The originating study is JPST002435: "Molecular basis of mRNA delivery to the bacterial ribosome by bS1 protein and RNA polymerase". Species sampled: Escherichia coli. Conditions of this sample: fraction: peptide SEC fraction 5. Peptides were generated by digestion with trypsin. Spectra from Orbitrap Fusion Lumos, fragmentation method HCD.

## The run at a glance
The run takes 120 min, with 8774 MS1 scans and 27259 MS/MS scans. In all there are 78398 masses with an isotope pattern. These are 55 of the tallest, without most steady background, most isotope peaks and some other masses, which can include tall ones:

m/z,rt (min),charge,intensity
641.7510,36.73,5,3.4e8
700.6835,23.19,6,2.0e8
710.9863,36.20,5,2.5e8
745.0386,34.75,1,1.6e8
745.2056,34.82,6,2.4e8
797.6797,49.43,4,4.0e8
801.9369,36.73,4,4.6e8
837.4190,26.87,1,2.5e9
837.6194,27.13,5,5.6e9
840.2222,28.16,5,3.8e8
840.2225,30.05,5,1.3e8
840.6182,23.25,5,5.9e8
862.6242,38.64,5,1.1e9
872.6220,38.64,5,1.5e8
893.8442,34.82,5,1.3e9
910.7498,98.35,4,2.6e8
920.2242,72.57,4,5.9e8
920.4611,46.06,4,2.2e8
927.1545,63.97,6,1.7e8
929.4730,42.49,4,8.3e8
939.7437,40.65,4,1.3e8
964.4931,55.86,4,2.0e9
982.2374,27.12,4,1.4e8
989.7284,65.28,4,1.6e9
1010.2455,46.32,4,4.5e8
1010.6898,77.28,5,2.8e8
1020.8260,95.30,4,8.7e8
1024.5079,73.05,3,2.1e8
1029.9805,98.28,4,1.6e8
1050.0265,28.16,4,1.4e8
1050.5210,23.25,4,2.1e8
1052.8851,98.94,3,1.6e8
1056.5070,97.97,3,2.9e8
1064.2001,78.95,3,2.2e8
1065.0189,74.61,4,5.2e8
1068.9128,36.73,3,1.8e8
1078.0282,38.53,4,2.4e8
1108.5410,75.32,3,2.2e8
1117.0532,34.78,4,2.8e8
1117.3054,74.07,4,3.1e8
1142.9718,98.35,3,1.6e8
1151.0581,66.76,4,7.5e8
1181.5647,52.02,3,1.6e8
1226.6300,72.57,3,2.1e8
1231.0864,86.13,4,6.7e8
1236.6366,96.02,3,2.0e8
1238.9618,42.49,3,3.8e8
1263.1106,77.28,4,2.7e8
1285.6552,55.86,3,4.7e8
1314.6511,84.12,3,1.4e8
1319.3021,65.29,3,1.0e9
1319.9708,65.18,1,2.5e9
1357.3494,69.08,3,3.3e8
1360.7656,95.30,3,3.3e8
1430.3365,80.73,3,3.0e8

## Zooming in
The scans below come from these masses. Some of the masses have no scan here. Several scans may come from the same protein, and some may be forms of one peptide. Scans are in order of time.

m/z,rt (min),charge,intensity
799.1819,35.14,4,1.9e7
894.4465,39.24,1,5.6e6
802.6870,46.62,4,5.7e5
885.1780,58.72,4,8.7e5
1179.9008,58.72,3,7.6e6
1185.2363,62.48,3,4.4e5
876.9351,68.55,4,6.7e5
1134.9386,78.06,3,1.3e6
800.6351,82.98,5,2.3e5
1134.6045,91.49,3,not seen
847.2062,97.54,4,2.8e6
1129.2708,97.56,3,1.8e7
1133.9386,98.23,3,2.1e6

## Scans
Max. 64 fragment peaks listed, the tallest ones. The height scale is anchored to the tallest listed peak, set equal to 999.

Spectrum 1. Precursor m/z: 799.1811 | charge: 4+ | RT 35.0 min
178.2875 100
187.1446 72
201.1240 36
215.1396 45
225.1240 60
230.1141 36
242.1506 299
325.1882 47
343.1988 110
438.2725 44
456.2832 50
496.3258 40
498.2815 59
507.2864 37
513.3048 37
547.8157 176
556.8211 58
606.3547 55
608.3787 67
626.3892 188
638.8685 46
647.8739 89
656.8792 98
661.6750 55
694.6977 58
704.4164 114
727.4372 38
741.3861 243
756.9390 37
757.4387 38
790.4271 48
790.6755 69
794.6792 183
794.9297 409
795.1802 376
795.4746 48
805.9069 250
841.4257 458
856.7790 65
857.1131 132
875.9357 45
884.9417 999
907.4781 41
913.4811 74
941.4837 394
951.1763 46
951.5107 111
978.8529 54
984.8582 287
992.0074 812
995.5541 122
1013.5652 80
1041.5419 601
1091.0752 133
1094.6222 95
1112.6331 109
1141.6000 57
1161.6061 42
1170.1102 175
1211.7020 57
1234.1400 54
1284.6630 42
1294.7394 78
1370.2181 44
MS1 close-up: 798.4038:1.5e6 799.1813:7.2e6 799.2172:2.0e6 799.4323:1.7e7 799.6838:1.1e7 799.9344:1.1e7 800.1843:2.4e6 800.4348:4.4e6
Peak identities: y16^2+ at 884.9417; y18^2+ at 992.0074; y19^2+ at 1041.5419; y15^2+ at 841.4257; p-17^4+ at 794.9297; y17^2+ at 941.4837; p-17^4+ isotope at 795.1802; b2 at 242.1506; y28^3+ at 984.8582; y14^2+ at 805.9069; y13^2+ at 741.3861; b6 at 626.3892; p-18^4+ at 794.6792; y22^2+ at 1170.1102; y20^2+ at 1091.0752; y24^3+ isotope at 857.1131; b10-18 at 995.5541; y27^3+ isotope at 951.5107; b3 at 343.1988; b11 at 1112.6331; b11-18 at 1094.6222; b10 at 1013.5652; b13-18 at 1294.7394; y26^3+ at 913.4811; internal TL-28 at 187.1446; b6-18 at 608.3787; y24^3+ at 856.7790; b2-17 at 225.1240; y19^3+ at 694.6977; y21^2+ at 1141.6000; b12 at 1211.7020; y18^3+ at 661.6750; y23^2+ at 1234.1400; b4 at 456.2832; y7 at 795.4746; b3-18 at 325.1882; y27^3+ at 951.1763; internal TL at 215.1396; y16-18^2+ at 875.9357; b4-18 at 438.2725; y24^2+ at 1284.6630; y22-17^2+ at 1161.6061; y4 at 496.3258; b7 at 727.4372; b5 at 513.3048; internal QT at 230.1141; internal TV at 201.1240
Putative peptide: LQTLGLTQGTVVTISAEGEDEQKAVEHLVK, firm, 99%
Protein: Phosphocarrier protein HPr (ptsH, P0AA06)

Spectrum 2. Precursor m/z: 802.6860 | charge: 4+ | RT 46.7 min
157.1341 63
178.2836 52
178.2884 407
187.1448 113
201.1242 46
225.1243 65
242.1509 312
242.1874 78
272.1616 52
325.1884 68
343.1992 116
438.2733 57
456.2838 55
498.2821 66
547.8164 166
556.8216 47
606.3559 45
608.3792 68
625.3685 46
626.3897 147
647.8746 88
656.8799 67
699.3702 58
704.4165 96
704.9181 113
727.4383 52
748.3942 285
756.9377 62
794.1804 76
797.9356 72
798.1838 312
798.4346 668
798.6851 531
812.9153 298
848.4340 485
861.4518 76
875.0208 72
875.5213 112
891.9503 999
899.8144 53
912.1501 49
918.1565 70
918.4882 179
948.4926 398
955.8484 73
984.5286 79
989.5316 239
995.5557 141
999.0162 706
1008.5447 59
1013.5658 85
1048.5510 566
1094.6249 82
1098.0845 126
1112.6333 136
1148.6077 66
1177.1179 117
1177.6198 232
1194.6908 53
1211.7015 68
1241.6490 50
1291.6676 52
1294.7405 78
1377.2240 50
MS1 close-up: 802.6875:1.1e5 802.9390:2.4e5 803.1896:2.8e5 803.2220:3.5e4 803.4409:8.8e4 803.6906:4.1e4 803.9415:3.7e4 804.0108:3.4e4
Against scan 1, the neutral mass is about 14.02 Da heavier. Recurring here: that scan's b2, b3, b4, b6, b7, b10, b11 and b12. Moved by the same mass, divided by the ion's charge: scan 1's y13^2+ to 748.3942, y14^2+ to 812.9153, y15^2+ to 848.4340, y16^2+ to 891.9503, y17^2+ to 948.4926.
Peak identities: y16^2+ at 891.9503; y18^2+ at 999.0162; p-17^4+ at 798.4346; y19^2+ at 1048.5510; p-17^4+ isotope at 798.6851; y15^2+ at 848.4340; y17^2+ at 948.4926; b2 at 242.1509; p-18^4+ at 798.1838; y14^2+ at 812.9153; y13^2+ at 748.3942; y28^3+ at 989.5316; y22^2+ isotope at 1177.6198; y26^3+ isotope at 918.4882; b6 at 626.3897; b10-18 at 995.5557; b11 at 1112.6333; y20^2+ at 1098.0845; y22^2+ at 1177.1179; b3 at 343.1992; b10 at 1013.5658; b11-18 at 1094.6249; b13-18 at 1294.7405; y24^3+ at 861.4518; y27^3+ at 955.8484; y26^3+ at 918.1565; b6-18 at 608.3792; b3-18 at 325.1884; b12 at 1211.7015; y21^2+ at 1148.6077; b2-17 at 225.1243; y19^3+ at 699.3702; b4-18 at 438.2733; b4 at 456.2838; y10 at 1194.6908; b7 at 727.4383; y24^2+ at 1291.6676; internal TLG at 272.1616; internal TV at 201.1242; y5 at 625.3685
Putative peptide: LQTLGLTQGTVVTISAEGEDE(me)QKAVEHLVK, tentative, 60%; LQTLGLTQGTVVTISAEGEDEQK(me)AVEHLVK, speculative, 10%; LQTLGLTQGTVVTISAEGE(me)DEQKAVEHLVK, speculative, 5%
The fragments leave the site open.
Protein: Phosphocarrier protein HPr (ptsH, P0AA06), if the peptide is right

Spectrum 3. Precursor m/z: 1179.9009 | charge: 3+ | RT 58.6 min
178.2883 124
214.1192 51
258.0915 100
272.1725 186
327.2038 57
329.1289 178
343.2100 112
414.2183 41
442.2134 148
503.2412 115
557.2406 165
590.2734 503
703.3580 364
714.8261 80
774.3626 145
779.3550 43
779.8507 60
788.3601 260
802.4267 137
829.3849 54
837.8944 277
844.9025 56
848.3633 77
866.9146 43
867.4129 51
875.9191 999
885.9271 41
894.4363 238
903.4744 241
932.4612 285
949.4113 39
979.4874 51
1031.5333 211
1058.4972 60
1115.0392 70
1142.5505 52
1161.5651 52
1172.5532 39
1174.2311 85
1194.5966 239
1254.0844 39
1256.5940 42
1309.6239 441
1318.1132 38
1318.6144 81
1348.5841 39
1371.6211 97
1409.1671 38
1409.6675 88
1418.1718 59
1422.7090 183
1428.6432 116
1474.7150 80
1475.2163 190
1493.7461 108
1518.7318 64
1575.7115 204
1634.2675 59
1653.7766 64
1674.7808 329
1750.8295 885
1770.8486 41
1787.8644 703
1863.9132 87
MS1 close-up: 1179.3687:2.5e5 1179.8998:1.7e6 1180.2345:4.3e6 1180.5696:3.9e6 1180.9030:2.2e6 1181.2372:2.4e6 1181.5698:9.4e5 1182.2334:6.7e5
Peak identities: y15^2+ at 875.9191; y15 at 1750.8295; b16 at 1787.8644; y5 at 590.2734; y11 at 1309.6239; y6 at 703.3580; b15 at 1674.7808; y16^2+ at 932.4612; b15^2+ at 837.8944; b14^2+ at 788.3601; y8 at 903.4744; y10 at 1194.5966; b16^2+ at 894.4363; y9 at 1031.5333; b14 at 1575.7115; b26^2+ isotope at 1475.2163; y2 at 272.1725; y12 at 1422.7090; internal PC(cam)A at 329.1289; internal PC(cam)AID at 557.2406; internal LPC(cam)A at 442.2134; y7 at 802.4267; b13 at 1428.6432; y4 at 503.2412; y3 at 343.2100; y13 at 1493.7461; internal PC(cam) at 258.0915; b12 at 1371.6211; b25-17^2+ at 1409.6675; y16 at 1863.9132; p-17^3+ at 1174.2311; b23^2+ isotope at 1318.6144; b13^2+ at 714.8261; b26^2+ at 1474.7150; b20^2+ at 1115.0392; y14 at 1653.7766; b14-17^2+ at 779.8507; b19^2+ at 1058.4972; b25^2+ at 1418.1718; b3 at 327.2038; b15-17^2+ at 829.3849; b10 at 1142.5505; b9 at 979.4874; y15-17^2+ at 867.4129; b2 at 214.1192; b14-18^2+ at 779.3550; y15-18^2+ at 866.9146; b11 at 1256.5940; b16-17 at 1770.8486; b16-17^2+ at 885.9271; b22^2+ at 1254.0844; b21^2+ at 1172.5532; b23^2+ at 1318.1132; b25-18^2+ at 1409.1671
Putative peptide: VNLIGEHTDYNDGFVLPC(cam)AIDYQTVISC(cam)APR, firm, 99%
Protein: Galactokinase (galK, P0A6T4)

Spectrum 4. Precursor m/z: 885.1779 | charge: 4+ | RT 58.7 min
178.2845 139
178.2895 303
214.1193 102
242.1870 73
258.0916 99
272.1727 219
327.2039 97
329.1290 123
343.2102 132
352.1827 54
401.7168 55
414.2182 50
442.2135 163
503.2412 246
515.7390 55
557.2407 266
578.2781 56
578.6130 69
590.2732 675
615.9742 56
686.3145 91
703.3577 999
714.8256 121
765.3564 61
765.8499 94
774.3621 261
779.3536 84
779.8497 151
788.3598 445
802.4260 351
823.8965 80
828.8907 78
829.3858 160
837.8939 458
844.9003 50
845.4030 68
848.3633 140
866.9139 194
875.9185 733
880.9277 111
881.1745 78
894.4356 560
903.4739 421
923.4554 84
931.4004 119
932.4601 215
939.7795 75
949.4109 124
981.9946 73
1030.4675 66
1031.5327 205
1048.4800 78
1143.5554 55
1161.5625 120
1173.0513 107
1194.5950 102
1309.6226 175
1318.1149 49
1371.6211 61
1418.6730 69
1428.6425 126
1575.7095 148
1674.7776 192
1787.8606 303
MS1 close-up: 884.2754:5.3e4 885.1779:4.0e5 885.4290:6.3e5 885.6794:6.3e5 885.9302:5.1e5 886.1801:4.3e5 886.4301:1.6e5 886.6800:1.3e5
The same neutral mass as scan 3, at another charge and at about the same time. The peaks in common include that scan's y6, y7, y8, y9, y10, y11, y15^2+ and y16^2+.
Peak identities: y6 at 703.3577; y15^2+ at 875.9185; y5 at 590.2732; b16^2+ at 894.4356; b15^2+ at 837.8939; b14^2+ at 788.3598; y8 at 903.4739; y7 at 802.4260; b16 at 1787.8606; internal PC(cam)AID at 557.2407; y4 at 503.2412; y2 at 272.1727; y16^2+ at 932.4601; y9 at 1031.5327; y15-18^2+ at 866.9139; b15 at 1674.7776; y11 at 1309.6226; internal LPC(cam)A at 442.2135; b15-17^2+ at 829.3858; b14-17^2+ at 779.8497; b14 at 1575.7095; y3 at 343.2102; b13 at 1428.6425; internal PC(cam)A at 329.1290; b13^2+ at 714.8256; p-17^4+ at 880.9277; y10 at 1194.5950; b2 at 214.1193; internal PC(cam) at 258.0916; b3 at 327.2039; b12^2+ at 686.3145; b14-18^2+ at 779.3536; y16-18^2+ at 923.4554; b15-18^2+ at 828.8907; p-17^4+ isotope at 881.1745; y17^2+ at 981.9946; b12 at 1371.6211; y7^2+ at 401.7168; y6^2+ at 352.1827; b23^2+ at 1318.1149
Putative peptide: VNLIGEHTDYNDGFVLPC(cam)AIDYQTVISC(cam)APR, firm, 99%
Protein: Galactokinase (galK, P0A6T4)

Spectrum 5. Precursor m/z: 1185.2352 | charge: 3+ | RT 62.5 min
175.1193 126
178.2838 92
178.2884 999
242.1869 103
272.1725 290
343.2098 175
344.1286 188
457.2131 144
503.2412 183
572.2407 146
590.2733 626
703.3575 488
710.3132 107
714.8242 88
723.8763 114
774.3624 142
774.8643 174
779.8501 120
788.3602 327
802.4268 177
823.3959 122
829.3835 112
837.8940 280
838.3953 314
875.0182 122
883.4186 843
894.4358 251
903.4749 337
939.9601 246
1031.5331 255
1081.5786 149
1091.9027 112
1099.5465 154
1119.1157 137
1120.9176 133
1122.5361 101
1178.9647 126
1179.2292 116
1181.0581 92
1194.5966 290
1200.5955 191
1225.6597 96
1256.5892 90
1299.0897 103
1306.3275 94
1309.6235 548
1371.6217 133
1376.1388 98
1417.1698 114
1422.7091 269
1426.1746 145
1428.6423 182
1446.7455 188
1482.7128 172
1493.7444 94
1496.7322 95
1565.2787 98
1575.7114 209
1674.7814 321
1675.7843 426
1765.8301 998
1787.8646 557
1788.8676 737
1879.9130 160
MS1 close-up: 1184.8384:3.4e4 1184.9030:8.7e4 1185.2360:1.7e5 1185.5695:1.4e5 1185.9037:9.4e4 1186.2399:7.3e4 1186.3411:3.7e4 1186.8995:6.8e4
Against scan 4, this peptide measures about 16.00 Da heavier. Recurring here: that scan's y4, y5, y6, y7, y8, y9, y10 and y11.
Peak identities: b16 isotope at 1788.8676; y5 at 590.2733; b16 at 1787.8646; y11 at 1309.6235; y6 at 703.3575; b15 isotope at 1675.7843; y8 at 903.4749; b14^2+ at 788.3602; b15 at 1674.7814; b15^2+ isotope at 838.3953; y10 at 1194.5966; y2 at 272.1725; b15^2+ at 837.8940; y12 at 1422.7091; y9 at 1031.5331; b16^2+ at 894.4358; b14 at 1575.7114; y4 at 503.2412; b13 at 1428.6423; y7 at 802.4268; y3 at 343.2098; b26^2+ at 1482.7128; y16 at 1879.9130; b25^2+ at 1426.1746; b12 at 1371.6217; y1 at 175.1193; b14-17^2+ at 779.8501; p-18^3+ at 1179.2292; b25-18^2+ at 1417.1698; b15-17^2+ at 829.3835; y13 at 1493.7444; b11 at 1256.5892; b13^2+ at 714.8242
Putative peptide: VNLIGEHTDYNDGFVLP(ox)C(cam)AIDYQTVISC(cam)APR, good, 90%
Protein: Galactokinase (galK, P0A6T4)

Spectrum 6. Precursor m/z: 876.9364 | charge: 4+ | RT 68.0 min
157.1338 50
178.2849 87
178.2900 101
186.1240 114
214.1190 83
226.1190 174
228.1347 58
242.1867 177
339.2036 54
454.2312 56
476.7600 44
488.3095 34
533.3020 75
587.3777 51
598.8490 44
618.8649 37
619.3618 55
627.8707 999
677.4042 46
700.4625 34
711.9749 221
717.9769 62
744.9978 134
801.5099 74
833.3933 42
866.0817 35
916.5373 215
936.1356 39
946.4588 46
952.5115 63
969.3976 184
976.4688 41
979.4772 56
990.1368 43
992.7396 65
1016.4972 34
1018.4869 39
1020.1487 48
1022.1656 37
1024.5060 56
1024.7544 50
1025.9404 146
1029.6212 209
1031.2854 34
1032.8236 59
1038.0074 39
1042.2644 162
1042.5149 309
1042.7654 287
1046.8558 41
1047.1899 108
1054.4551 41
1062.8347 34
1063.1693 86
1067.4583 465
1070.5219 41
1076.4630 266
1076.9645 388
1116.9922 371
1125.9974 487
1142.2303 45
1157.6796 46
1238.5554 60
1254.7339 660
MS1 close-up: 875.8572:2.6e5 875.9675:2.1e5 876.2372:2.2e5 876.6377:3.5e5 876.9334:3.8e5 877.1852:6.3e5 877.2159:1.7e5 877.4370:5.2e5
Peak identities: y11^2+ at 627.8707; y11 at 1254.7339; b20^2+ at 1125.9974; b19-18^2+ at 1067.4583; b19^2+ isotope at 1076.9645; b20-18^2+ at 1116.9922; b19^2+ at 1076.4630; y8 at 916.5373; y9 at 1029.6212; b17^2+ at 969.3976; internal PQ at 226.1190; b18^2+ at 1025.9404; y7 at 801.5099; b19^3+ at 717.9769; b22^2+ at 1238.5554; internal PQID at 454.2312; y11-17^2+ at 619.3618; internal PQI at 339.2036; y5 at 587.3777; y10 at 1157.6796; y12^2+ at 677.4042; y11-18^2+ at 618.8649; y6 at 700.4625; y4 at 488.3095
Putative peptide: MGELMAESHASMRDDFEITVPQIDTLVEIVK, good, 90%
Protein: Galactokinase (galK, P0A6T4)

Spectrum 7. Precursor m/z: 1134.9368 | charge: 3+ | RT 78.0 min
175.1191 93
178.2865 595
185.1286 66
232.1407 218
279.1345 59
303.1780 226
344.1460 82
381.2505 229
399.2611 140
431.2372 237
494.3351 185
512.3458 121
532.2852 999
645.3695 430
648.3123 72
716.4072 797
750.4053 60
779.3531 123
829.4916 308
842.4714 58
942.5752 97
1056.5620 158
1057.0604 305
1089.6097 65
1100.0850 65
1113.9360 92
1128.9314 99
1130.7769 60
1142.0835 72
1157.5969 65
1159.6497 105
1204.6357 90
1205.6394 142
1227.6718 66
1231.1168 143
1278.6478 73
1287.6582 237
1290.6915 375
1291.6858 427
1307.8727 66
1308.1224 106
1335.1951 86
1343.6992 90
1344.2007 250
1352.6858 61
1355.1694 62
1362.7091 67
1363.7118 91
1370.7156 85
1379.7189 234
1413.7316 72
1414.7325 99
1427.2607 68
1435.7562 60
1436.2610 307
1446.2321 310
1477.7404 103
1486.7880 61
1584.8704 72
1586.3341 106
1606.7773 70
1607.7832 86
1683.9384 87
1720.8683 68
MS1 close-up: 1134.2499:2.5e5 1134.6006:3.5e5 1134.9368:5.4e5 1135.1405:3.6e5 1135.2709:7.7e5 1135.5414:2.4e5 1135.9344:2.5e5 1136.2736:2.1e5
Peak identities: no assignments
Putative peptide: not identified

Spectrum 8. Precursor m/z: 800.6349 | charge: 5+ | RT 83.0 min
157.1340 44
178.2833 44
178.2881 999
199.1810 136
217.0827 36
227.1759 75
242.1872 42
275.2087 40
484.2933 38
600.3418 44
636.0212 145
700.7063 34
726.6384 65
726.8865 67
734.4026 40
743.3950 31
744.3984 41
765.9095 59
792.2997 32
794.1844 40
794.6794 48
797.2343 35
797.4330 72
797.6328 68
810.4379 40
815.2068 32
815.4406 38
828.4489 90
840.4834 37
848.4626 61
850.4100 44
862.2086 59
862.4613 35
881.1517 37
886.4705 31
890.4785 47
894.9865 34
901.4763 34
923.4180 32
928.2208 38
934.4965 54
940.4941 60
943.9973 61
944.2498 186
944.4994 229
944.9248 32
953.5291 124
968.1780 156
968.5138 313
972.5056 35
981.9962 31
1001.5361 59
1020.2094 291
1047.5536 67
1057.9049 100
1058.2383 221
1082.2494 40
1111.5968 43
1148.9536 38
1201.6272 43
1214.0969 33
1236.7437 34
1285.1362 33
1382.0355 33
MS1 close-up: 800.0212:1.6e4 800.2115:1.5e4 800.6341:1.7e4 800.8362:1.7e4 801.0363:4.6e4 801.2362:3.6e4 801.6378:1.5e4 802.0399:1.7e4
Peak identities: y26^3+ isotope at 968.5138; y28^3+ at 1020.2094; y29^3+ isotope at 1058.2383; y26^3+ at 968.1780; y17^3+ at 636.0212; a2 at 199.1810; y17^2+ at 953.5291; y29^3+ at 1057.9049; b8 at 828.4489; b2 at 227.1759; p-17^5+ isotope at 797.4330; p-17^5+ 2nd isotope at 797.6328; b20^2+ at 1047.5536; y25^3+ at 934.4965; b23-17^2+ at 1201.6272; y2 at 275.2087; b8-18 at 810.4379; y13^2+ at 734.4026; internal AWIL at 484.2933; y15^2+ at 840.4834; y24^3+ at 881.1517; p-17^5+ at 797.2343
Putative peptide: LISELNSALGVTC(cam)VVVSHDVPEVLSIADHAWILADKK, good, 90%
Protein: Intermembrane phospholipid transport system ATP-binding protein MlaF (mlaF, P63388)

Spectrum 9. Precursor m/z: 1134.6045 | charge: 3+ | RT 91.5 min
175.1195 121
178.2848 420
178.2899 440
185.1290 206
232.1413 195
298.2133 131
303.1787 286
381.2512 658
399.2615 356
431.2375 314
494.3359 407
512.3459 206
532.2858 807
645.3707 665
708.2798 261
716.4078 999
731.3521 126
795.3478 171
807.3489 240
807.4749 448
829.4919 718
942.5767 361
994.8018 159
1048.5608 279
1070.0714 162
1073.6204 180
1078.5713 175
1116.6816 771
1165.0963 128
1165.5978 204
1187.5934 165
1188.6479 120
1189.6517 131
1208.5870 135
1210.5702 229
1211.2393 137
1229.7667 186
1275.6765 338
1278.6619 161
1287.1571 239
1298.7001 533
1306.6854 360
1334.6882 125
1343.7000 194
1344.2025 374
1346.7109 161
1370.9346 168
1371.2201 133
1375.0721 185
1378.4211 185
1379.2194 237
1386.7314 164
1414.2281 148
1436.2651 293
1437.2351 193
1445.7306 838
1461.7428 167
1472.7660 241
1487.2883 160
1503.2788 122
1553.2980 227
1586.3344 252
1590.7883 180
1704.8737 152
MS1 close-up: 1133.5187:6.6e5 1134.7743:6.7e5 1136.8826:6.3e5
Peak identities: y7 at 716.4078; y27^2+ at 1445.7306; y5 at 532.2858; y8 at 829.4919; y6 at 645.3707; b4-18 at 381.2512; b5-18 at 494.3359; b25^2+ isotope at 1344.2025; y9 at 942.5767; b12 at 1306.6854; b4 at 399.2615; y12 at 1275.6765; y4 at 431.2375; y3 at 303.1787; y20^2+ at 1048.5608; b24^2+ at 1287.1571; b26^2+ at 1379.2194; b5 at 512.3459; b2 at 185.1290; b22^2+ isotope at 1165.5978; y2 at 232.1413; b25^2+ at 1343.7000; y15 at 1590.7883; y10 at 1073.6204; y14 at 1461.7428; y13 at 1346.7109; y11 isotope at 1189.6517; b3 at 298.2133; b22^2+ at 1165.0963; b25-18^2+ at 1334.6882; y1 at 175.1195; y11 at 1188.6479
Putative peptide: ALITLPENAHVM(ox)PPVVIEDASDMLLAITQAGR, firm, 99%
Protein: DNA topoisomerase 4 subunit A (parC, P0AFI3)

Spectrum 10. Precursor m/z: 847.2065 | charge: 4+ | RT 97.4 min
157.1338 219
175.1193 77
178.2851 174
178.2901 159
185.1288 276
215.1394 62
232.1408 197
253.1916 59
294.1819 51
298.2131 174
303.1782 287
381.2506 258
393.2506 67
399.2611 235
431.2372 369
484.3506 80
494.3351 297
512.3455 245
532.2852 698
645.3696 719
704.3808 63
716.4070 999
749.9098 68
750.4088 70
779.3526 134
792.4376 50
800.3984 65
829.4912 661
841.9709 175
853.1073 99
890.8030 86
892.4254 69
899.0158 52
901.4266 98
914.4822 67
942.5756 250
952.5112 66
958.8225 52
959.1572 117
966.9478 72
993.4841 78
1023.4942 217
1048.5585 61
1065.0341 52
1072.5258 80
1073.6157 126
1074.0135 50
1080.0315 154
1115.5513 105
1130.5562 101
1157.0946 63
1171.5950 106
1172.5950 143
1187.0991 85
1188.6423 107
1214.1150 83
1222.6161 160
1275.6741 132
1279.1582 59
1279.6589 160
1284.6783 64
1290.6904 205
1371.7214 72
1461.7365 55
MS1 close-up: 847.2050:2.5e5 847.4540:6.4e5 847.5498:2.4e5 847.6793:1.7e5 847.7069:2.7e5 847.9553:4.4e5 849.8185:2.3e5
Compared with scan 9, the neutral mass is about 15.99 Da lighter. The peaks in common include scan 9's y7, y8, y9, y10, y11, y12, y14 and y20^2+. Shifted by that mass, divided by the ion's charge: scan 9's b12 to 1290.6904, b22^2+ to 1157.0946, b24^2+ to 1279.1582.
Peak identities: y7 at 716.4070; y6 at 645.3696; y5 at 532.2852; y8 at 829.4912; y4 at 431.2372; b5-18 at 494.3351; y3 at 303.1782; b2 at 185.1288; b4-18 at 381.2506; y9 at 942.5756; b5 at 512.3455; b4 at 399.2611; a2 at 157.1338; b12 at 1290.6904; y2 at 232.1408; b16^2+ at 841.9709; b3 at 298.2131; b23^2+ at 1222.6161; b24^2+ isotope at 1279.6589; y12 at 1275.6741; y10 at 1073.6157; y27^3+ isotope at 959.1572; y11 at 1188.6423; a5 at 484.3506; y1 at 175.1193; internal PPVV at 393.2506; b22^2+ at 1157.0946; internal IT at 215.1394; y20^2+ at 1048.5585; b24^2+ at 1279.1582; y14 at 1461.7365; y27^3+ at 958.8225; internal PPV at 294.1819; b15^2+ at 792.4376
Putative peptide: ALITLPENAHVMPPVVIEDASDMLLAITQAGR, firm, 99%
Protein: DNA topoisomerase 4 subunit A (parC, P0AFI3)

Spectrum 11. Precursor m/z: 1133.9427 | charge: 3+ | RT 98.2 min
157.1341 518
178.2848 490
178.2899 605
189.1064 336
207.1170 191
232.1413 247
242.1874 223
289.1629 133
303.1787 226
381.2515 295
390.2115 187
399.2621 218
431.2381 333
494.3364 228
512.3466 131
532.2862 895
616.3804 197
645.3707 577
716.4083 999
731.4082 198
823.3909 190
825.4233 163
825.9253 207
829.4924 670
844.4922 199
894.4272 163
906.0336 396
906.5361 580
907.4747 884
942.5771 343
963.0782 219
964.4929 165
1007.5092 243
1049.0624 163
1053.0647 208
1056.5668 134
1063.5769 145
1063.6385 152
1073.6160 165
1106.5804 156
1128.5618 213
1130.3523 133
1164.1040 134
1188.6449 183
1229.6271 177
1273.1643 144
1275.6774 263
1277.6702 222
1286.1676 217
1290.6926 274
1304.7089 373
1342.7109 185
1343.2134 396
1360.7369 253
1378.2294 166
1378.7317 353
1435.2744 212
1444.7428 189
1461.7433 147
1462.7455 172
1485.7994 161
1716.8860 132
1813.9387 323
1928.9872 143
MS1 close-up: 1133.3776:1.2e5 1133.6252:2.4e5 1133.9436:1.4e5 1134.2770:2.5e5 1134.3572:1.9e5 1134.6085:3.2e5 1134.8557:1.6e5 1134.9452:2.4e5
Peak identities: y7 at 716.4083; y5 at 532.2862; y8 at 829.4924; y6 at 645.3707; a2 at 157.1341; b25^2+ isotope at 1343.2134; b12 at 1304.7089; b26^2+ isotope at 1378.7317; y9 at 942.5771; y4 at 431.2381; b4-18 at 381.2515; y12 at 1275.6774; y2 at 232.1413; b5-18 at 494.3364; y3 at 303.1787; b4 at 399.2621; b24^2+ at 1286.1676; y27^2+ at 1444.7428; b25^2+ at 1342.7109; y11 at 1188.6449; b23^2+ at 1229.6271; y14 isotope at 1462.7455; b26^2+ at 1378.2294; y10 at 1073.6160; y14 at 1461.7433; b22^2+ at 1164.1040; b5 at 512.3466
Putative peptide: ALITLPE(me)NAHVMPPVVIEDASDMLLAITQAGR, speculative, 25%; ALITLPENAHVMPPVVIE(me)DASDMLLAITQAGR, speculative, 10%
The fragments leave the site open.
Protein: DNA topoisomerase 4 subunit A (parC, P0AFI3), if the peptide is right

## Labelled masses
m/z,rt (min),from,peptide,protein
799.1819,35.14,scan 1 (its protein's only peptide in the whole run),LQTLGLTQGTVVTISAEGEDEQKAVEHLVK,ptsH (rests on one peptide)
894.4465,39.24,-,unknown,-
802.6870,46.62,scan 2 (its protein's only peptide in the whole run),LQTLGLTQGTVVTISAEGEDE(me)QKAVEHLVK (uncertain),"ptsH, if the peptide is right (rests on one peptide)"
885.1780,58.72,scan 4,VNLIGEHTDYNDGFVLPC(cam)AIDYQTVISC(cam)APR,galK
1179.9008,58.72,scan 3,VNLIGEHTDYNDGFVLPC(cam)AIDYQTVISC(cam)APR,galK
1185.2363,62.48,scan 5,VNLIGEHTDYNDGFVLP(ox)C(cam)AIDYQTVISC(cam)APR,galK
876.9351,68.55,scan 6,MGELMAESHASMRDDFEITVPQIDTLVEIVK,galK
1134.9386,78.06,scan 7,unknown,-
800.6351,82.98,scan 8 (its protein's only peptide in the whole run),LISELNSALGVTC(cam)VVVSHDVPEVLSIADHAWILADKK,mlaF (rests on one peptide)
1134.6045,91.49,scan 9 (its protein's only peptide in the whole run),ALITLPENAHVM(ox)PPVVIEDASDMLLAITQAGR,parC (rests on one peptide)
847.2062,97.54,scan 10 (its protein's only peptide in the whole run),ALITLPENAHVMPPVVIEDASDMLLAITQAGR,parC (rests on one peptide)
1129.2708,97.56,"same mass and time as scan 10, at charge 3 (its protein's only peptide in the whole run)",ALITLPENAHVMPPVVIEDASDMLLAITQAGR,parC (rests on one peptide)
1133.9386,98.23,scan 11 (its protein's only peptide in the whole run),ALITLPE(me)NAHVMPPVVIEDASDMLLAITQAGR (only a guess),"parC, if the peptide is right (rests on one peptide)"

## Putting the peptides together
- Scans 3, 4, 5 and 6: 2 peptides of Galactokinase (galK, P0A6T4). These scans cover residues 29-59 and 290-320 of its 382 residues.